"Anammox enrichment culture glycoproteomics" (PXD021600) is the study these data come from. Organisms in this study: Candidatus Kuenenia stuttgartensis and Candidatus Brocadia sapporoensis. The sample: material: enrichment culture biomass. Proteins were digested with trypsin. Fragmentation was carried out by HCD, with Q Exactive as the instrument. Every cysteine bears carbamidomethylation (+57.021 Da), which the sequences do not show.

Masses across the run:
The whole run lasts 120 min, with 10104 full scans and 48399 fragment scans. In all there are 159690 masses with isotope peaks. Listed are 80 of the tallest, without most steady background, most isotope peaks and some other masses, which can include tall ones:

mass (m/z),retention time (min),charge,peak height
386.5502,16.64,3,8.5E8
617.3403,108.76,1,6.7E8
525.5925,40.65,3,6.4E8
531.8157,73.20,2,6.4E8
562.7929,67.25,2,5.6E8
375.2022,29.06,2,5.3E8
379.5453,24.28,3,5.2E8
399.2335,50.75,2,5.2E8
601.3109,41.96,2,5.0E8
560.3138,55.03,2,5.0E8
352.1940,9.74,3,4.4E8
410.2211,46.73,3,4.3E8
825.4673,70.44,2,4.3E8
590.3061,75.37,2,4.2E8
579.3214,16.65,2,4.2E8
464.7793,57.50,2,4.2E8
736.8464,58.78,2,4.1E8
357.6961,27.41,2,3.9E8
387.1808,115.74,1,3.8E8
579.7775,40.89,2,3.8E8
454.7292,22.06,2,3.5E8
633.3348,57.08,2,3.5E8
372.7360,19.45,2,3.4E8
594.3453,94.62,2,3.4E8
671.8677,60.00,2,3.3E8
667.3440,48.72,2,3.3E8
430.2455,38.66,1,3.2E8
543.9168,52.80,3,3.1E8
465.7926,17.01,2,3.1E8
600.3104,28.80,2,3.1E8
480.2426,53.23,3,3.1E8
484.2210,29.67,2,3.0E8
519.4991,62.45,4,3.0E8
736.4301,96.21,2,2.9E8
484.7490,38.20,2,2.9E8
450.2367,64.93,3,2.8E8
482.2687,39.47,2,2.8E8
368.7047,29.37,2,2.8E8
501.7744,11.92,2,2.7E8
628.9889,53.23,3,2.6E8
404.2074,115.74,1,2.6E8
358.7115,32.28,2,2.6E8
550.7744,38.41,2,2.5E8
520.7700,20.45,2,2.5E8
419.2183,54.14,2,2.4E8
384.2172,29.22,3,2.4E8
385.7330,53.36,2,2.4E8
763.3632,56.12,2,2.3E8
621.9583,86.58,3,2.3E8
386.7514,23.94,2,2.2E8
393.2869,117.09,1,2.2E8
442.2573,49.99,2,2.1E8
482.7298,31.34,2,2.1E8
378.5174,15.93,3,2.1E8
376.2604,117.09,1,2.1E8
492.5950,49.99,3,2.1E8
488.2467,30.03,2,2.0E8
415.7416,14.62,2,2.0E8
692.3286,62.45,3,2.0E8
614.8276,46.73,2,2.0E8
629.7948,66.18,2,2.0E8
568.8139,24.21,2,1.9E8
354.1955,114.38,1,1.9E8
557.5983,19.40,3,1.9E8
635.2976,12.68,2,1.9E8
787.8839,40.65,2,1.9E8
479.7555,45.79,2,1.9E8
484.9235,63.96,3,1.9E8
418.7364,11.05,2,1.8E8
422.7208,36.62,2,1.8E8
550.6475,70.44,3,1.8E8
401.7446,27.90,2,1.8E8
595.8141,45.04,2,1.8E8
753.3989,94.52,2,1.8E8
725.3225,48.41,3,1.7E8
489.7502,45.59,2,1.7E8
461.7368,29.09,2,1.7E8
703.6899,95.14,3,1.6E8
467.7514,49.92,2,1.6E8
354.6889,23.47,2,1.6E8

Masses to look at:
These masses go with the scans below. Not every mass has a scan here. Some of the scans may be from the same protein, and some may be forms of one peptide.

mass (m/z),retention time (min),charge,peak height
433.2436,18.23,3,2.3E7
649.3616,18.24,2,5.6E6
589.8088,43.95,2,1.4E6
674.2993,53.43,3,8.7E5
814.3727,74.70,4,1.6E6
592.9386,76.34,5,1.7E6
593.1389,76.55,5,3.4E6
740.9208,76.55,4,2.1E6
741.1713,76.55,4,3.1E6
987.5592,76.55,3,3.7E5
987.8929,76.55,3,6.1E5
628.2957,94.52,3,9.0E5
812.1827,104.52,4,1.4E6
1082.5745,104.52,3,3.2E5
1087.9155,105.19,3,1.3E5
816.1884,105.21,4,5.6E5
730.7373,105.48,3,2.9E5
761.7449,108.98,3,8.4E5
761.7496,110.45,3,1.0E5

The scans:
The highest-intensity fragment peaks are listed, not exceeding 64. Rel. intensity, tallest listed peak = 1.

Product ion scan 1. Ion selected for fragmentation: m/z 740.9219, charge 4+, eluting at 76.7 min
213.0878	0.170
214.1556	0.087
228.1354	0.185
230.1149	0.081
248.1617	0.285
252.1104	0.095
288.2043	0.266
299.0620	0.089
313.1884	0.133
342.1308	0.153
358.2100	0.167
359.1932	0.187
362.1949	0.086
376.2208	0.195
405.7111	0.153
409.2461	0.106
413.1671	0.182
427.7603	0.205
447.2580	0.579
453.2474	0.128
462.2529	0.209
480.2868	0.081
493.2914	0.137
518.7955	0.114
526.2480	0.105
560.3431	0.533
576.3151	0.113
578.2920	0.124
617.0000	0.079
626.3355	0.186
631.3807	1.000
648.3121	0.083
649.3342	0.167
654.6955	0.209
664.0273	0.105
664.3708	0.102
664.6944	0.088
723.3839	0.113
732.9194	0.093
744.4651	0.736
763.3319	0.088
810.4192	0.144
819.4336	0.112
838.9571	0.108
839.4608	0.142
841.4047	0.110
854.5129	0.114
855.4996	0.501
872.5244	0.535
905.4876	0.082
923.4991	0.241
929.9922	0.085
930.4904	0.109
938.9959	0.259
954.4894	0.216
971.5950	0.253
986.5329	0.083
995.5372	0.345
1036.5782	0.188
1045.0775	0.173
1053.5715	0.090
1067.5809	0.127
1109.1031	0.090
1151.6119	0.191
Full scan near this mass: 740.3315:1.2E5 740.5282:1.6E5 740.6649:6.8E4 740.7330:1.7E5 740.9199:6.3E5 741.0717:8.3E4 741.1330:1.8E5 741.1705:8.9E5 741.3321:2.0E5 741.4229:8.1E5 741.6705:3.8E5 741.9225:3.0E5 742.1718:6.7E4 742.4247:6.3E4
ID: KLNHTESLLDKGKPDEALVQLALAQTK, 99%
Ions assigned:
213.0878: internal PD
228.1354: internal LN
230.1149: internal QT
248.1617: y2
252.1104: internal NH
313.1884: internal QLA
342.1308: internal PDE
358.2100: y3-H2O
359.1932: y3-NH3
362.1949: b6^2
376.2208: y3
405.7111: b7^2
413.1671: internal PDEA
427.7603: y8-H2O^2
447.2580: y4
453.2474: b8-H2O^2
462.2529: b8^2
493.2914: b4
518.7955: b9^2
560.3431: y5
576.3151: b10^2
626.3355: b17^3
631.3807: y6
664.0273: b18^3
723.3839: b6
732.9194: b13^2
744.4651: y7
810.4192: b7
838.9571: b15^2
839.4608: b15^2 13C
854.5129: y8-H2O
855.4996: y8-NH3
872.5244: y8
905.4876: b8-H2O
923.4991: b8
929.9922: b17-H2O^2
930.4904: b17-NH3^2
938.9959: b17^2
971.5950: y9
986.5329: b18-H2O^2
995.5372: b18^2
1036.5782: b9
1045.0775: b19^2
1109.1031: b20^2
1151.6119: b10

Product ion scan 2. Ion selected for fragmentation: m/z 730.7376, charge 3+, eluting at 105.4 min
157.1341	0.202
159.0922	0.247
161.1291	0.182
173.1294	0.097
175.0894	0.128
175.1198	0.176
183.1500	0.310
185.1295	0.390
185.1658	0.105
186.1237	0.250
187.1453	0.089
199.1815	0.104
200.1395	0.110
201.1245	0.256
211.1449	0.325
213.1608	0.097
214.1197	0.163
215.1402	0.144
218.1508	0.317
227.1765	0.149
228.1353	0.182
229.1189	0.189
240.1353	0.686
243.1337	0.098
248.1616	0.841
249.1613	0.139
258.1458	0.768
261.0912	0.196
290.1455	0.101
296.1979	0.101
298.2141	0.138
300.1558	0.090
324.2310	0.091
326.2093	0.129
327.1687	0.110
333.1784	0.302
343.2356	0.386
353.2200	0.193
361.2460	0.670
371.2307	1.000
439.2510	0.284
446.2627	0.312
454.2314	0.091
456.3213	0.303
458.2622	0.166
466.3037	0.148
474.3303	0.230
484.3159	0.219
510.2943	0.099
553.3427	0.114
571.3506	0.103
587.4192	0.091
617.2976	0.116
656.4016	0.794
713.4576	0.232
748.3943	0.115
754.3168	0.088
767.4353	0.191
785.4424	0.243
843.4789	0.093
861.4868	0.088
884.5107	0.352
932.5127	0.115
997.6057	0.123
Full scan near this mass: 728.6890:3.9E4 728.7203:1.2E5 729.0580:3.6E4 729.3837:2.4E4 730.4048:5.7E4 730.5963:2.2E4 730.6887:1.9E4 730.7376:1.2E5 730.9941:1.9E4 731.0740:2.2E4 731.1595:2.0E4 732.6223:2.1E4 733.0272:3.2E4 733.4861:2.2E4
ID: IALYEGTIAMEIVEPIIDAK with an M+1 precursor, 99%
Ions assigned:
157.1341: a2
185.1295: b2
200.1395: y2-H2O
201.1245: y2-NH3
218.1508: y2
298.2141: b3
300.1558: internal IDA
324.2310: internal PII
333.1784: y3
446.2627: y4
510.2943: internal PIIDA
656.4016: y6
748.3943: b7
767.4353: y7-H2O
785.4424: y7
884.5107: y8
932.5127: b9
997.6057: y9

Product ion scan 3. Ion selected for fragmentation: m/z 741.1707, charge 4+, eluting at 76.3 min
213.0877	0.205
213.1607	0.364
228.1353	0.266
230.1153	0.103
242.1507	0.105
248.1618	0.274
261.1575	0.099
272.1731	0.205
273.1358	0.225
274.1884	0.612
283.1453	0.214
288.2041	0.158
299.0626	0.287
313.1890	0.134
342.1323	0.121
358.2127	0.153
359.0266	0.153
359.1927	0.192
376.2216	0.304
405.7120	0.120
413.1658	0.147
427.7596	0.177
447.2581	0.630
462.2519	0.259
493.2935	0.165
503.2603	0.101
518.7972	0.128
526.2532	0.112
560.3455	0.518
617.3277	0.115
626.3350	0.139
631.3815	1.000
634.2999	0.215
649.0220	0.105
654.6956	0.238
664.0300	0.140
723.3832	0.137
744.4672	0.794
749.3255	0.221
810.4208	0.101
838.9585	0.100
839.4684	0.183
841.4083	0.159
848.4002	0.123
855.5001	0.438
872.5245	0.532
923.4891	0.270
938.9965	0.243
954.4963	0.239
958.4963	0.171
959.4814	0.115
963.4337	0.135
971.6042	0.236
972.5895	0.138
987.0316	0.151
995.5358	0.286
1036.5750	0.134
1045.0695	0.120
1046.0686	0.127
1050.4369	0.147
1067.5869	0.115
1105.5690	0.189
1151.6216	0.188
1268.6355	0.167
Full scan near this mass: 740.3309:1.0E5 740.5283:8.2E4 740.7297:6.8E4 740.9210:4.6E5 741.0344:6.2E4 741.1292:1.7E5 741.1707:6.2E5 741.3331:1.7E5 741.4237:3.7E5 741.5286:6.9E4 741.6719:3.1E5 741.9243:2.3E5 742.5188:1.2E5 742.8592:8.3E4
ID: KLNHTESLLDKGKPDEALVQLALAQTK with an M+1 precursor, 99%
Ions assigned:
213.0877: internal PD
213.1607: internal LV
228.1353: internal LN
230.1153: internal QT
242.1507: internal QL
248.1618: y2
313.1890: internal QLA
342.1323: internal PDE
358.2127: y3-H2O
359.1927: y3-NH3
376.2216: y3
405.7120: b7^2
427.7596: y8-H2O^2
447.2581: y4
462.2519: b8^2
493.2935: b4
518.7972: b9^2
526.2532: internal PDEAL
560.3455: y5
626.3350: b17^3
631.3815: y6
664.0300: b18^3
723.3832: b6
744.4672: y7
810.4208: b7
838.9585: b15^2
855.5001: y8-NH3
872.5245: y8
923.4891: b8
938.9965: b17^2
971.6042: y9
987.0316: b18-NH3^2
995.5358: b18^2
1036.5750: b9
1045.0695: b19^2
1151.6216: b10

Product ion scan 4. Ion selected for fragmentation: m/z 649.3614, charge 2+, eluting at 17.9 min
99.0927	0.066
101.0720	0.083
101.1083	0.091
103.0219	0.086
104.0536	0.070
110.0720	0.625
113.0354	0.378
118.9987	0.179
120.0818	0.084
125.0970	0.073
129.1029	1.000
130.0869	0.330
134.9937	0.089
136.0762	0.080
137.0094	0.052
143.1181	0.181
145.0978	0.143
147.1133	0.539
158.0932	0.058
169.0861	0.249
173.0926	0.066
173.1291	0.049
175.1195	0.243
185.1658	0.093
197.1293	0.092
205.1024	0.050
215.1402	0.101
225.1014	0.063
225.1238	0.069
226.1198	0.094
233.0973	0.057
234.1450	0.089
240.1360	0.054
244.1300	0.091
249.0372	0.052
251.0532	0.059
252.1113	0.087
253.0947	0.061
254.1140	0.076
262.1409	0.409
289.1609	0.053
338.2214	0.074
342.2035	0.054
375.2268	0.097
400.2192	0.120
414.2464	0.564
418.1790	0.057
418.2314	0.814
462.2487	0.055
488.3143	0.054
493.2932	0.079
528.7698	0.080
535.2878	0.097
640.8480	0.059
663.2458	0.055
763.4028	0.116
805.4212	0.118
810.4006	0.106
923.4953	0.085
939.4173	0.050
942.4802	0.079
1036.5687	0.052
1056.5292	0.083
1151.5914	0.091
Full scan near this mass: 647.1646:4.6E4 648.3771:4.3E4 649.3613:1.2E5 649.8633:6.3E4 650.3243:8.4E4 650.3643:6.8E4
Relative to scan 1, this peptide measures about 1662.95 Da lighter. Recurring here: scan 1's b4, b7, b8, b8^2, b9 and b10.
ID: KLNHTESLLDK, 99%
Ions assigned:
101.1083: a1
110.0720: imm H
129.1029: y1-H2O
130.0869: y1-NH3
147.1133: y1
244.1300: y2-H2O
262.1409: y2
289.1609: b5-NH3^2
338.2214: b3-H2O
342.2035: internal LLD
375.2268: y3
462.2487: b8^2
488.3143: y4
493.2932: b4
528.7698: y9^2
640.8480: prec-NH3^2
805.4212: y7
810.4006: b7
923.4953: b8
942.4802: y8
1036.5687: b9
1056.5292: y9
1151.5914: b10

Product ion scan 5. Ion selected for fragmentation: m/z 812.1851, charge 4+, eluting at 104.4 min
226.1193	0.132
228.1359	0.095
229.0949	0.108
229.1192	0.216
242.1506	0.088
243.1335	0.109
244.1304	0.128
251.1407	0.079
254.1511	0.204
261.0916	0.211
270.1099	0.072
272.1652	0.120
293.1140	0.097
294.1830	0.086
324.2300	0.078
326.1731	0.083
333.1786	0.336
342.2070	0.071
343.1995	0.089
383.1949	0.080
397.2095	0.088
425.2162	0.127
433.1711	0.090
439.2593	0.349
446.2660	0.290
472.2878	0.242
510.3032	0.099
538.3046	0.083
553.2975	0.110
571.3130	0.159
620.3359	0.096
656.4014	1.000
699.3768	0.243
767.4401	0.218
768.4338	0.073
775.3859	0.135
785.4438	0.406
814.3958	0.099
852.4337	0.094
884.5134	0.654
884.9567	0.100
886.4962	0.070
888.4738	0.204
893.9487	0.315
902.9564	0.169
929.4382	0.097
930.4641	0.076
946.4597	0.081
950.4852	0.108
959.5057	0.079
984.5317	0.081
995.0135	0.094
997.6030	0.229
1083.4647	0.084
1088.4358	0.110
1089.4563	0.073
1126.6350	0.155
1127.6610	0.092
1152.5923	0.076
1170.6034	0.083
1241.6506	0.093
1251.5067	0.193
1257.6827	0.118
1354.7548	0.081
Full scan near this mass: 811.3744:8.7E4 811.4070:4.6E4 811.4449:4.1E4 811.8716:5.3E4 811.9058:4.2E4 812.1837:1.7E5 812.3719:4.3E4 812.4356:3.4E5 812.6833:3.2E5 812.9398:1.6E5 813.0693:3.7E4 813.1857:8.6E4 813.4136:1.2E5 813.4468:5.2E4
ID: EVDKVQDDKIALYEGTIAMEIVEPIIDAK, 90%
Ions assigned:
228.1359: internal VQ
229.1192: b2
243.1335: internal EI
244.1304: internal DK
261.0916: internal ME
293.1140: internal YE
324.2300: internal PII
326.1731: internal VEP
333.1786: y3
342.2070: internal EIV
343.1995: internal VDK
439.2593: internal IVEP
446.2660: y4
553.2975: b5-H2O
571.3130: b5
620.3359: y11-H2O^2
656.4014: y6
699.3768: b6
767.4401: y7-H2O
785.4438: y7
814.3958: b7
852.4337: b15^2
884.5134: y8
893.9487: b16-H2O^2
902.9564: b16^2
929.4382: b8
950.4852: b17-H2O^2
959.5057: b17^2
995.0135: b18^2
997.6030: y9
1126.6350: y10
1152.5923: b10-H2O
1170.6034: b10
1241.6506: b11
1257.6827: y11

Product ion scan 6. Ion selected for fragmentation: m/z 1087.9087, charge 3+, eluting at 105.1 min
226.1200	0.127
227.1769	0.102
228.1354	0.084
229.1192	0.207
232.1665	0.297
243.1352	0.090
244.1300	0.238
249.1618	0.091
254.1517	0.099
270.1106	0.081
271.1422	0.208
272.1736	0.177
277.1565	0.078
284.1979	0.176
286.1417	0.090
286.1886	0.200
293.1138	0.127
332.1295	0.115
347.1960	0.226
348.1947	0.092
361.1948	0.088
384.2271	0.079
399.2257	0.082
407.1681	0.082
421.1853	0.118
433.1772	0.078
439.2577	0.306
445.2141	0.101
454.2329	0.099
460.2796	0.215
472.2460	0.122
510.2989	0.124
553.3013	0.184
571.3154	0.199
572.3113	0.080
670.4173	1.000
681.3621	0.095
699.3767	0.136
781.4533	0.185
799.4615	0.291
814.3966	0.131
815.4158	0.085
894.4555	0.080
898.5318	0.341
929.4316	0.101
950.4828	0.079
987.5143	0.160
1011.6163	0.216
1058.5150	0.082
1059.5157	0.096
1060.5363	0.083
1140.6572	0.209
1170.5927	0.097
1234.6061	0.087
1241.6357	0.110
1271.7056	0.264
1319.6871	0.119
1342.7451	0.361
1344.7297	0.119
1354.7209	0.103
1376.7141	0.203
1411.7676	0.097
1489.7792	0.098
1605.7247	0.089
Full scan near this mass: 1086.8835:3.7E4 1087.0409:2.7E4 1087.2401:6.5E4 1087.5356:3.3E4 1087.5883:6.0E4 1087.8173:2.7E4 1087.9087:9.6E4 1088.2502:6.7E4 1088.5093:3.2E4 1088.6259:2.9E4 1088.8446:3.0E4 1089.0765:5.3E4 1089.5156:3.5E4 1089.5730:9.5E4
Relative to scan 5, the neutral mass is about 15.99 Da heavier. Recurring here: that scan's b2, b5, b6, b7, b8, b10 and b11.
ID: EVDKVQDDKIALYEGTIAM[Oxidation]EIVEPIIDAK, 90%
Ions assigned:
229.1192: b2
277.1565: b5-H2O^2
348.1947: internal ALY
384.2271: y7-H2O^2
439.2577: internal IVEP
454.2329: b4-H2O
472.2460: b4
510.2989: internal PIIDA
553.3013: b5-H2O
571.3154: b5
681.3621: b6-H2O
699.3767: b6
814.3966: b7
815.4158: b14-NH3^2
894.4555: b16-NH3^2
929.4316: b8
950.4828: b17-H2O^2
1059.5157: b19-H2O^2
1170.5927: b10
1241.6357: b11
1344.7297: y12
1354.7209: b12

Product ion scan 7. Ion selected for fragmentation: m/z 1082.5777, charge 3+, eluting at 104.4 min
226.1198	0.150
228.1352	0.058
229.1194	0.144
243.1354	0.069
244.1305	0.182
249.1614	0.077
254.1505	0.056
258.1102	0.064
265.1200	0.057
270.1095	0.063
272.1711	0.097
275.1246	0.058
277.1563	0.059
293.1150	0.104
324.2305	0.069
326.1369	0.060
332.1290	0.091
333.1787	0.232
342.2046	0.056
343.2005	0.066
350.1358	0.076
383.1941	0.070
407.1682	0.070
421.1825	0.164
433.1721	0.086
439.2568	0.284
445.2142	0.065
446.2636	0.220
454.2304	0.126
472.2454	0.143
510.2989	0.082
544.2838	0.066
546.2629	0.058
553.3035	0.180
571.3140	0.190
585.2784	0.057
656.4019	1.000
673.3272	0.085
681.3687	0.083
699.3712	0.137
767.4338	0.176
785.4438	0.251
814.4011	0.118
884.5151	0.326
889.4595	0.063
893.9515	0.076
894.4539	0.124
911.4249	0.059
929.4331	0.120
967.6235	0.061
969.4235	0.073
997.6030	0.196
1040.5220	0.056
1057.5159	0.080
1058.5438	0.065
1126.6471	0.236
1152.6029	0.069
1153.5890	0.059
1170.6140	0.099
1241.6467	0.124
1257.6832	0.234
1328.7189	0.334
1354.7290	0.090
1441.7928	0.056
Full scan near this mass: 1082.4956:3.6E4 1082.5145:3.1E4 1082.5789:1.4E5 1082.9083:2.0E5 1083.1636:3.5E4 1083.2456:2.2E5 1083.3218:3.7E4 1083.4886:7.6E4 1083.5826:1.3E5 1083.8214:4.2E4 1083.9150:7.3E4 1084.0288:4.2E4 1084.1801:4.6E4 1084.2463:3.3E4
Same neutral mass as scan 5, at another charge and at about the same time. Shared peaks include scan 5's y3, y4, y6, y7, y8, y9, y10 and y11.
ID: EVDKVQDDKIALYEGTIAMEIVEPIIDAK, 99%
Ions assigned:
228.1352: internal VQ
229.1194: b2
243.1354: internal EI
244.1305: internal DK
265.1200: internal YE-CO
277.1563: b5-H2O^2
293.1150: internal YE
324.2305: internal PII
326.1369: b3-H2O
332.1290: internal AME
333.1787: y3
342.2046: internal EIV
343.2005: internal VDK
350.1358: internal YEG
439.2568: internal IVEP
445.2142: internal IAME
446.2636: y4
454.2304: b4-H2O
472.2454: b4
510.2989: internal PIIDA
553.3035: b5-H2O
571.3140: b5
656.4019: y6
681.3687: b6-H2O
699.3712: b6
767.4338: y7-H2O
785.4438: y7
814.4011: b7
884.5151: y8
893.9515: b16-H2O^2
894.4539: b16-NH3^2
911.4249: b8-H2O
929.4331: b8
997.6030: y9
1057.5159: b9
1126.6471: y10
1152.6029: b10-H2O
1153.5890: b10-NH3
1170.6140: b10
1241.6467: b11
1257.6832: y11
1328.7189: y12
1354.7290: b12
1441.7928: y13

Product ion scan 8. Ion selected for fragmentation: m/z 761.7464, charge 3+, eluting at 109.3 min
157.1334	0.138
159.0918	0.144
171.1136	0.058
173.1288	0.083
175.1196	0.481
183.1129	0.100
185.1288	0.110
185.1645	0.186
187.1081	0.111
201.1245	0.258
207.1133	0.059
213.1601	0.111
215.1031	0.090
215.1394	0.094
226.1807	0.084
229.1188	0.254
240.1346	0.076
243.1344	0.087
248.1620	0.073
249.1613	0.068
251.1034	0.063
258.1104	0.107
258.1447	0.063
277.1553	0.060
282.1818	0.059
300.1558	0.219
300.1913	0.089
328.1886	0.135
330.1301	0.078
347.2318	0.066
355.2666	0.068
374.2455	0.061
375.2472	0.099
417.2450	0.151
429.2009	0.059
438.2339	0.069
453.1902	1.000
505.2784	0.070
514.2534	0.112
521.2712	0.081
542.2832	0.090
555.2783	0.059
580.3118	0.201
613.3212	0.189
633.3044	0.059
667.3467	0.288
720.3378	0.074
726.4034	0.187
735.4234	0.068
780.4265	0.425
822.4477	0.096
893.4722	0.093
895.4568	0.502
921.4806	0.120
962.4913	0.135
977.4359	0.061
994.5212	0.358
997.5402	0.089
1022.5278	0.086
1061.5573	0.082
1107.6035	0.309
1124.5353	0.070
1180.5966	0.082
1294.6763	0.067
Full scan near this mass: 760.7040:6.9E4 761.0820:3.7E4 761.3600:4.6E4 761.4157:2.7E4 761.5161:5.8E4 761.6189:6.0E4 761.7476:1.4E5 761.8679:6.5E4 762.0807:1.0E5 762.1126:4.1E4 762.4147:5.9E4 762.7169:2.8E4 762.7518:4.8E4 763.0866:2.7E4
ID: LADVDVIYTSVLVDLSYIER, 99%
Ions assigned:
157.1334: a2
173.1288: internal LS-CO
175.1196: y1
183.1129: internal LS-H2O
185.1288: b2
185.1645: internal VI-CO
187.1081: internal SV
201.1245: internal LS
213.1601: internal VI
215.1031: internal DV
215.1394: internal IE-CO
229.1188: internal DL
243.1344: internal IE
249.1613: internal IY-CO
251.1034: internal SY
277.1553: internal IY
282.1818: internal SVL-H2O
300.1558: b3
300.1913: internal SVL
328.1886: internal DVI
330.1301: internal DVD
417.2450: y3
429.2009: internal DVDV
514.2534: b5
580.3118: y4
613.3212: b6
667.3467: y5
726.4034: b7
780.4265: y6
895.4568: y7
994.5212: y8
1107.6035: y9

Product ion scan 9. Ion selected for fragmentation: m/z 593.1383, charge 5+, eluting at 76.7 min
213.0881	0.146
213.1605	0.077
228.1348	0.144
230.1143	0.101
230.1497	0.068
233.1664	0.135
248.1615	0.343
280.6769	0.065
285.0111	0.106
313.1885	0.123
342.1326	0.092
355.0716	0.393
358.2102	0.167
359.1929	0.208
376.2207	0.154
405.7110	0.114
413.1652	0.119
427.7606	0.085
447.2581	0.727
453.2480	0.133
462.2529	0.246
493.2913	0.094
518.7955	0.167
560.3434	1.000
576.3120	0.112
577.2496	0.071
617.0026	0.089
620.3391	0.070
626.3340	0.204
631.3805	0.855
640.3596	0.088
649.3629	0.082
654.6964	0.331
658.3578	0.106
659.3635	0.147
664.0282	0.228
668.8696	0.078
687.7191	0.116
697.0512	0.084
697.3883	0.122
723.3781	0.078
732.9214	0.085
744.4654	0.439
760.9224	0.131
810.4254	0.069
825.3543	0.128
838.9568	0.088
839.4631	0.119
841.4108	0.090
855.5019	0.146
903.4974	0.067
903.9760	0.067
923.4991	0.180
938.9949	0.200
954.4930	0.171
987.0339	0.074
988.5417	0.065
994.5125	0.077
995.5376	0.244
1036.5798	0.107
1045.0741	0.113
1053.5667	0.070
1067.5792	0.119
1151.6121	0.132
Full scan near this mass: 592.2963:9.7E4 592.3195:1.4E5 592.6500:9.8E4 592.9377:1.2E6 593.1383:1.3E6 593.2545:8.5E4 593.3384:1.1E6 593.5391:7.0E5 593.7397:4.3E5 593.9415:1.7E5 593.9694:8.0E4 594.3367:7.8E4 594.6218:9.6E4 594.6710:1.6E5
ID: KLNHTESLLDKGKPDEALVQLALAQTK with an M+1 precursor, 99%
Ions assigned:
213.0881: internal PD
213.1605: internal LV
228.1348: internal LN
230.1143: internal QT
230.1497: y2-H2O
248.1615: y2
280.6769: y5^2
313.1885: internal QLA
342.1326: internal PDE
358.2102: y3-H2O
359.1929: y3-NH3
376.2207: y3
405.7110: b7^2
427.7606: y8-H2O^2
447.2581: y4
453.2480: b8-H2O^2
462.2529: b8^2
493.2913: b4
518.7955: b9^2
560.3434: y5
576.3120: b10^2
626.3340: b17^3
631.3805: y6
640.3596: b11^2
664.0282: b18^3
668.8696: b12^2
697.0512: b19^3
697.3883: b19^3 13C
723.3781: b6
732.9214: b13^2
744.4654: y7
838.9568: b15^2
839.4631: b15^2 13C
855.5019: y8-NH3
923.4991: b8
938.9949: b17^2
987.0339: b18-NH3^2
995.5376: b18^2
1036.5798: b9
1045.0741: b19^2
1151.6121: b10

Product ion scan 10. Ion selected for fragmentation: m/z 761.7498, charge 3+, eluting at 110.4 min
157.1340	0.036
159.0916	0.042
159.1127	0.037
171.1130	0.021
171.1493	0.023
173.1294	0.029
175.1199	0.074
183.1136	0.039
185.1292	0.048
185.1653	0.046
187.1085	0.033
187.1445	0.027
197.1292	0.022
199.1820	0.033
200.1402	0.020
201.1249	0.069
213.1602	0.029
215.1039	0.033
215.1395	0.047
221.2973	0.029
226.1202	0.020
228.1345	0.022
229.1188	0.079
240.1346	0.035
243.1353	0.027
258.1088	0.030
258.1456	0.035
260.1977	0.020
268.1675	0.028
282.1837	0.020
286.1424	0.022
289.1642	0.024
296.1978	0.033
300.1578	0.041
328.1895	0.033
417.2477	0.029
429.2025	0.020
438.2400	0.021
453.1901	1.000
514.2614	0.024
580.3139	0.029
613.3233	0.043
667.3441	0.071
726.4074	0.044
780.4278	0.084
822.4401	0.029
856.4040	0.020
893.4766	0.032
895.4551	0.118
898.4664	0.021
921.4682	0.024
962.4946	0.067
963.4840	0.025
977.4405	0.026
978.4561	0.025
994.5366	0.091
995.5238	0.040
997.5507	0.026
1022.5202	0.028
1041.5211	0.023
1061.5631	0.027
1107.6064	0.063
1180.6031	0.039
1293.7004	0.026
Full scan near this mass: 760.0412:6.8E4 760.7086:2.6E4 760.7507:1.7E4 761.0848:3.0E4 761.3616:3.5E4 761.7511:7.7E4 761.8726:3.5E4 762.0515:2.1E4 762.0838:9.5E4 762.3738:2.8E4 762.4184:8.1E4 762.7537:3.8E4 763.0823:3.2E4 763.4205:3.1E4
Same precursor as scan 8. The peaks in common include scan 8's b7, y1, y3, y4, y5, y6, y7 and y9.
ID: LADVDVIYTSVLVDLSYIER, 90%
Ions assigned:
157.1340: a2
175.1199: y1
185.1292: b2
286.1424: internal ADV
300.1578: b3
328.1895: internal DVI
417.2477: y3
429.2025: internal DVDV
580.3139: y4
613.3233: b6
667.3441: y5
726.4074: b7
780.4278: y6
895.4551: y7
1107.6064: y9
1293.7004: y11

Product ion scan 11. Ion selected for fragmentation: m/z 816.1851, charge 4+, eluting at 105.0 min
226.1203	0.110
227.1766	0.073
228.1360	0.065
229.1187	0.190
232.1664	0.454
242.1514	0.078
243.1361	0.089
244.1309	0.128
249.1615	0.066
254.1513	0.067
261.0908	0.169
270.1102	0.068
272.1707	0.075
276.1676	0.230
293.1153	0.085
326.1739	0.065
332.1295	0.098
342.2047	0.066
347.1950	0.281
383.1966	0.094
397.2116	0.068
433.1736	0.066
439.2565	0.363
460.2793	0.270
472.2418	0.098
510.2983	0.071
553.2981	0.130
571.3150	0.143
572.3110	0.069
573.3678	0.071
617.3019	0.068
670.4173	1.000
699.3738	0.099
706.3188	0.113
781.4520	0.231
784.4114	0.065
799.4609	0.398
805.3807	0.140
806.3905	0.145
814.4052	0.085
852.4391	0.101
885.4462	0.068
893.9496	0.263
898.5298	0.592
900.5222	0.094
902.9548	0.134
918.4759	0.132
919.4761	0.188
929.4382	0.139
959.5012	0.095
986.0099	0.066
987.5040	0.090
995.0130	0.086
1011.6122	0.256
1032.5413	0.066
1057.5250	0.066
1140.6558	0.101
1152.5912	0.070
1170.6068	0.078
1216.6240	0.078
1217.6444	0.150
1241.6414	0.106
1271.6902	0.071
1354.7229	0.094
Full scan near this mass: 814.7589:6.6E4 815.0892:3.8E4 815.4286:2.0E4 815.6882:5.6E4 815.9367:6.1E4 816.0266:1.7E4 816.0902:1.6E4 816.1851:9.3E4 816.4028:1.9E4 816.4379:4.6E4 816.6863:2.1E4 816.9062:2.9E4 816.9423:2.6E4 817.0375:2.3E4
Same neutral mass as scan 6, in a different charge state and at about the same time. Shared peaks include scan 6's b4, b5, b6, b7, b8, b10, b11 and b12.
ID: EVDKVQDDKIALYEGTIAM[Oxidation]EIVEPIIDAK, 85%
Ions assigned:
229.1187: b2
326.1739: internal VEP
342.2047: internal EIV
439.2565: internal IVEP
472.2418: b4
510.2983: internal PIIDA
553.2981: b5-H2O
571.3150: b5
699.3738: b6
814.4052: b7
852.4391: b15^2
893.9496: b16-H2O^2
902.9548: b16^2
929.4382: b8
959.5012: b17^2
986.0099: b18-H2O^2
995.0130: b18^2
1057.5250: b9
1152.5912: b10-H2O
1170.6068: b10
1241.6414: b11
1354.7229: b12

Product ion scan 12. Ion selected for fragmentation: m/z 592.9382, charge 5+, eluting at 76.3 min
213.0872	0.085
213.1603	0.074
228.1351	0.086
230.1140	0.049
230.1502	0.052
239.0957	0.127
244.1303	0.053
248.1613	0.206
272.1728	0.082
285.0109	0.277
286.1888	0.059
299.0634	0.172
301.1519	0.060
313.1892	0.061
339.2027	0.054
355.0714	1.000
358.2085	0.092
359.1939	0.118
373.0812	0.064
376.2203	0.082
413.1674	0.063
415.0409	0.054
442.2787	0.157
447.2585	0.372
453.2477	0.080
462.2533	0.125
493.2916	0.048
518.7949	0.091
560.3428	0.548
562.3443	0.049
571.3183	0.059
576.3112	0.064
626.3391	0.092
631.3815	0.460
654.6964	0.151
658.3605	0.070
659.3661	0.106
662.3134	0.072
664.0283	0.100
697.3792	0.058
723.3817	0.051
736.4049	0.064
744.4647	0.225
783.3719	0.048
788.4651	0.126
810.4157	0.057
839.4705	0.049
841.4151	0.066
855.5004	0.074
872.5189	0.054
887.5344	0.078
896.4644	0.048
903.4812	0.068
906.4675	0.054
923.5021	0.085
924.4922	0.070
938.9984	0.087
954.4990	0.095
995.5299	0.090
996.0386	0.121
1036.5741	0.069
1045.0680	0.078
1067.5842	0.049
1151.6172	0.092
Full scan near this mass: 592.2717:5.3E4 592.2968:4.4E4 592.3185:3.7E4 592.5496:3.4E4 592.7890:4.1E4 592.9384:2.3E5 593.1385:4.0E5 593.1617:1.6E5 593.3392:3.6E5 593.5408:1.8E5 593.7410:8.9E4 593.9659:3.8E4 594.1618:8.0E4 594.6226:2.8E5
The same neutral mass as scan 1, at another charge and at about the same time. The peaks in common include scan 1's b19^2, y2, y3, y4, y5, y6, y7 and y8.
ID: KLNHTESLLDKGKPDEALVQLALAQTK, 99%
Ions assigned:
213.0872: internal PD
213.1603: internal LV
228.1351: internal LN
230.1140: internal QT
230.1502: y2-H2O
244.1303: internal DK
248.1613: y2
301.1519: internal DKG
313.1892: internal QLA
339.2027: b3-NH3
358.2085: y3-H2O
359.1939: y3-NH3
376.2203: y3
413.1674: internal PDEA
447.2585: y4
453.2477: b8-H2O^2
462.2533: b8^2
493.2916: b4
518.7949: b9^2
560.3428: y5
576.3112: b10^2
626.3391: b17^3
631.3815: y6
664.0283: b18^3
723.3817: b6
744.4647: y7
810.4157: b7
855.5004: y8-NH3
872.5189: y8
903.4812: b16^2
906.4675: b8-NH3
923.5021: b8
938.9984: b17^2
995.5299: b18^2
996.0386: b18^2 13C
1036.5741: b9
1045.0680: b19^2
1151.6172: b10

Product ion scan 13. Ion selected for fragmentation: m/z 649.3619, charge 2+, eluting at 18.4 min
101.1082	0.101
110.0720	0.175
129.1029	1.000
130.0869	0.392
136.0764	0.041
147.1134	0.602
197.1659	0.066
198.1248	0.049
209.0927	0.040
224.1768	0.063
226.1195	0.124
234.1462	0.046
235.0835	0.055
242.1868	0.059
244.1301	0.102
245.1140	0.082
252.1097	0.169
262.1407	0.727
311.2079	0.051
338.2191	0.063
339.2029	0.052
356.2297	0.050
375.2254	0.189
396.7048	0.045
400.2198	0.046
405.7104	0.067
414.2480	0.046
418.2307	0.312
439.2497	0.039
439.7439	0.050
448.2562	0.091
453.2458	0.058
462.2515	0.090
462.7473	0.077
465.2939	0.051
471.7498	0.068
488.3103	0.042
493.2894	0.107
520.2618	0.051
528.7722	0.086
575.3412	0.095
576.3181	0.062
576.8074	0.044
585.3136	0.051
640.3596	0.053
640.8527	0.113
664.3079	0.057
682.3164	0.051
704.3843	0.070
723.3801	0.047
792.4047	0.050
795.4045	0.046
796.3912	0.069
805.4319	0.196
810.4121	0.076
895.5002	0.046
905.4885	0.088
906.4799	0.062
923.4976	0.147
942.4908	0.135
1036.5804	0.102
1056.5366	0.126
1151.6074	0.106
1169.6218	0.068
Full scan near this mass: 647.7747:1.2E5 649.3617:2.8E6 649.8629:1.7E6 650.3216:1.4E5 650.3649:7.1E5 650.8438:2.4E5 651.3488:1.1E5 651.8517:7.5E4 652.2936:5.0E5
The same precursor as scan 4 and at about the same time. Recurring here: that scan's y1, y2, y3, y4, y7, y8, y9 and y9^2.
ID: KLNHTESLLDK, 99%
Ions assigned:
101.1082: a1
110.0720: imm H
129.1029: y1-H2O
130.0869: y1-NH3
147.1134: y1
224.1768: b2-H2O
242.1868: b2
244.1301: y2-H2O
245.1140: y2-NH3
252.1097: internal NH
262.1407: y2
338.2191: b3-H2O
339.2029: b3-NH3
356.2297: b3
375.2254: y3
396.7048: b7-H2O^2
405.7104: b7^2
453.2458: b8-H2O^2
462.2515: b8^2
462.7473: y8-H2O^2
465.2939: a4
471.7498: y8^2
488.3103: y4
493.2894: b4
520.2618: y9-NH3^2
528.7722: y9^2
575.3412: y5
585.3136: y10^2
640.3596: prec-H2O^2
640.8527: prec-NH3^2
704.3843: y6
723.3801: b6
792.4047: b7-H2O
805.4319: y7
810.4121: b7
895.5002: a8
905.4885: b8-H2O
923.4976: b8
942.4908: y8
1036.5804: b9
1056.5366: y9
1151.6074: b10
1169.6218: y10

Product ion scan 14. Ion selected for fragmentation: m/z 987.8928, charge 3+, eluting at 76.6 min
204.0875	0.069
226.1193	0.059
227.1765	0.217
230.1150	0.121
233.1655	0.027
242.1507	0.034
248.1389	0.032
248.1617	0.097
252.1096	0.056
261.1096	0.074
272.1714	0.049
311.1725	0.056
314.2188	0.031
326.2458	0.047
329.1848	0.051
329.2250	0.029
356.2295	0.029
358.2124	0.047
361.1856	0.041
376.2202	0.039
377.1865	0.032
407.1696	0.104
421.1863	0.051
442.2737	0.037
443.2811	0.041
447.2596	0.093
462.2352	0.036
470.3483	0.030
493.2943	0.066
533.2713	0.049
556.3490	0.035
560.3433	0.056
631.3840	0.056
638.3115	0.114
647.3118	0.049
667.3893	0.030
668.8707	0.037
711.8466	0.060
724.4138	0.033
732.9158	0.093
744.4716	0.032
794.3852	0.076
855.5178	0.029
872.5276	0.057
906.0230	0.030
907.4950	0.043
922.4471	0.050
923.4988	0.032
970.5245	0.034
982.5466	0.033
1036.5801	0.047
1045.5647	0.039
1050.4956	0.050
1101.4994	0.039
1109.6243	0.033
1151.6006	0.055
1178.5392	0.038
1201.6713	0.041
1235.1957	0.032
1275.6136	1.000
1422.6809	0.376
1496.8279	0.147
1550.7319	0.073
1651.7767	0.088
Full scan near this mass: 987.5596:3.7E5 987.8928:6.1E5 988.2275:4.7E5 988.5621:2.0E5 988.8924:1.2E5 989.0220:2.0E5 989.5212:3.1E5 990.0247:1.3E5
ID: KLNHTESLLDKGKPDEALVQLALAQTK with an M+1 precursor, 99%
Ions assigned:
248.1617: y2
314.2188: internal KGK
356.2295: b3
358.2124: y3-H2O
376.2202: y3
447.2596: y4
493.2943: b4
560.3433: y5
631.3840: y6
668.8707: b12^2
724.4138: b13-NH3^2
732.9158: b13^2
744.4716: y7
872.5276: y8
923.4988: b8
1036.5801: b9
1151.6006: b10
1496.8279: y14

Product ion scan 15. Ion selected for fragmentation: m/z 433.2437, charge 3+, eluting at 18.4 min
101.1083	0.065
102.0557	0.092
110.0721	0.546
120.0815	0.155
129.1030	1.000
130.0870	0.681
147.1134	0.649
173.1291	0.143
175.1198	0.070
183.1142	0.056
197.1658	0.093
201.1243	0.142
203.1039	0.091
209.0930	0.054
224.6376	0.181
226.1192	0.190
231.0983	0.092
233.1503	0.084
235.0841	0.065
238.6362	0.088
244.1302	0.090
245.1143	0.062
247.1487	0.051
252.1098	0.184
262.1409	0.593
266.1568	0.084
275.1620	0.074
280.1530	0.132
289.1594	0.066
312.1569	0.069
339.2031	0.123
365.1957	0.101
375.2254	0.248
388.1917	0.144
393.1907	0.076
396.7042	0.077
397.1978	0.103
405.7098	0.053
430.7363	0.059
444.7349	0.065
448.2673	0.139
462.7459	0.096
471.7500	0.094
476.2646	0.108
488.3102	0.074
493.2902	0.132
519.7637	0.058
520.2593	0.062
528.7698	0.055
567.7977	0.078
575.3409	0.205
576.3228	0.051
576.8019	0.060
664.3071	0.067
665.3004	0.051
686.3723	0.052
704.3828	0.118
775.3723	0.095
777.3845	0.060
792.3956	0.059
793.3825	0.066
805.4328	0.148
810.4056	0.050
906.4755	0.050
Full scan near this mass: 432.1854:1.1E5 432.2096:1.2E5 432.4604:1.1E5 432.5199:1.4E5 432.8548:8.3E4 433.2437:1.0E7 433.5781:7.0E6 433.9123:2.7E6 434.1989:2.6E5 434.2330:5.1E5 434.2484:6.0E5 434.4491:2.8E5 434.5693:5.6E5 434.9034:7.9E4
Same neutral mass as scan 13, in a different charge state and at about the same time. Shared peaks include scan 13's y2, y3, y4, y5, y6, y7, y8^2 and y9^2.
ID: KLNHTESLLDK, 99%
Ions assigned:
101.1083: a1
102.0557: imm E
110.0721: imm H
129.1030: y1-H2O
130.0870: y1-NH3
147.1134: y1
173.1291: internal SL-CO
183.1142: internal SL-H2O
201.1243: internal SL
203.1039: internal TE-CO
231.0983: internal TE
238.6362: b4-NH3^2
244.1302: y2-H2O
245.1143: y2-NH3
247.1487: b4^2
252.1098: internal NH
262.1409: y2
289.1594: b5-NH3^2
339.2031: b3-NH3
365.1957: internal LNH
375.2254: y3
396.7042: b7-H2O^2
397.1978: b7-NH3^2
405.7098: b7^2
462.7459: y8-H2O^2
471.7500: y8^2
476.2646: b4-NH3
488.3102: y4
493.2902: b4
519.7637: y9-H2O^2
520.2593: y9-NH3^2
528.7698: y9^2
567.7977: b10-NH3^2
575.3409: y5
576.3228: b5-H2O
576.8019: y10-NH3^2
686.3723: y6-H2O
704.3828: y6
792.3956: b7-H2O
793.3825: b7-NH3
805.4328: y7
810.4056: b7
906.4755: b8-NH3

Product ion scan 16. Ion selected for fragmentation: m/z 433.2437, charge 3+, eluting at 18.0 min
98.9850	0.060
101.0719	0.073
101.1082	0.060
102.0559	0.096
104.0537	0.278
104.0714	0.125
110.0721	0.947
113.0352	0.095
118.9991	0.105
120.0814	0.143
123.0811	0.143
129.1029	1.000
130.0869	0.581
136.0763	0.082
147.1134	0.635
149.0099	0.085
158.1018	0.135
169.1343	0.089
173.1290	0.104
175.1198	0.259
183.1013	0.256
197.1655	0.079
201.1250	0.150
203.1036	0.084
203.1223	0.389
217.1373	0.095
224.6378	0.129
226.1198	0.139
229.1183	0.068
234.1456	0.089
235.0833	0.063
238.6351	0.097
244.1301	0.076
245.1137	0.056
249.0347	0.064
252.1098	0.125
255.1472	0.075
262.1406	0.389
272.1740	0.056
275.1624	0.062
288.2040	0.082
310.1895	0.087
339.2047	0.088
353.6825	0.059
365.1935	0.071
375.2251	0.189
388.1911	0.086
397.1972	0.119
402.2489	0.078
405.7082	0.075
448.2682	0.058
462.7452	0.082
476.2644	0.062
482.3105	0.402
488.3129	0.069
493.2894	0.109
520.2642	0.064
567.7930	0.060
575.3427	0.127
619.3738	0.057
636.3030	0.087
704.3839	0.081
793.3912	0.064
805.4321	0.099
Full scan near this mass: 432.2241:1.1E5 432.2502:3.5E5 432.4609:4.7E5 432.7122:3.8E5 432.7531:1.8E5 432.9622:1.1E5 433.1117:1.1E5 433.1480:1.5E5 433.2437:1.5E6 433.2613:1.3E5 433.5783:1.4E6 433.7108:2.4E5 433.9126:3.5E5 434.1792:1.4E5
Same precursor as scan 15 and at about the same time. Recurring here: scan 15's b7^2, y1, y2, y3, y4, y5, y6 and y7.
ID: KLNHTESLLDK, 99%
Ions assigned:
101.1082: a1
102.0559: imm E
110.0721: imm H
129.1029: y1-H2O
130.0869: y1-NH3
147.1134: y1
173.1290: internal SL-CO
201.1250: internal SL
229.1183: internal LD
238.6351: b4-NH3^2
244.1301: y2-H2O
245.1137: y2-NH3
252.1098: internal NH
262.1406: y2
339.2047: b3-NH3
353.6825: b6-NH3^2
365.1935: internal LNH
375.2251: y3
397.1972: b7-NH3^2
405.7082: b7^2
462.7452: y8-H2O^2
476.2644: b4-NH3
488.3129: y4
493.2894: b4
567.7930: b10-NH3^2
575.3427: y5
704.3839: y6
793.3912: b7-NH3
805.4321: y7

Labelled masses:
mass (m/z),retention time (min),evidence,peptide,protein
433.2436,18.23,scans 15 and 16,KLNHTESLLDK,YfdX protein (Q1Q417)
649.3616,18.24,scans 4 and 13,KLNHTESLLDK,YfdX protein (Q1Q417)
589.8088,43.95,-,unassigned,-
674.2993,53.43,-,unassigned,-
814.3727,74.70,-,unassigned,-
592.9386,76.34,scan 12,KLNHTESLLDKGKPDEALVQLALAQTK,YfdX protein (Q1Q417)
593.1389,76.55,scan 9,KLNHTESLLDKGKPDEALVQLALAQTK with an M+1 precursor,YfdX protein (Q1Q417)
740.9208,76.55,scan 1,KLNHTESLLDKGKPDEALVQLALAQTK,YfdX protein (Q1Q417)
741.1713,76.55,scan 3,KLNHTESLLDKGKPDEALVQLALAQTK with an M+1 precursor,YfdX protein (Q1Q417)
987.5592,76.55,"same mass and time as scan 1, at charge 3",KLNHTESLLDKGKPDEALVQLALAQTK,YfdX protein (Q1Q417)
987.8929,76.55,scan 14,KLNHTESLLDKGKPDEALVQLALAQTK with an M+1 precursor,YfdX protein (Q1Q417)
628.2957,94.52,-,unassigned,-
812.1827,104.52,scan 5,EVDKVQDDKIALYEGTIAMEIVEPIIDAK,YfdX protein (Q1Q417)
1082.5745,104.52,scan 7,EVDKVQDDKIALYEGTIAMEIVEPIIDAK,YfdX protein (Q1Q417)
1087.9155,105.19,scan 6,EVDKVQDDKIALYEGTIAM[Oxidation]EIVEPIIDAK,YfdX protein (Q1Q417)
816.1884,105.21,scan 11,EVDKVQDDKIALYEGTIAM[Oxidation]EIVEPIIDAK,YfdX protein (Q1Q417)
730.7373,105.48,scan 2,IALYEGTIAMEIVEPIIDAK with an M+1 precursor,YfdX protein (Q1Q417)
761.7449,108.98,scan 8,LADVDVIYTSVLVDLSYIER,YfdX protein (Q1Q417)
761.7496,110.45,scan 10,LADVDVIYTSVLVDLSYIER,YfdX protein (Q1Q417)

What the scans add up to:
- Scans 1, 2, 3, 4, 5, 6, 7, 8, 9, 10, 11, 12, 13, 14, 15 and 16: 5 peptides of YfdX protein (kuste3993, Q1Q417, Kuenenia stuttgartiensis). These scans cover residues 143-171 and 182-228 of its 345 residues.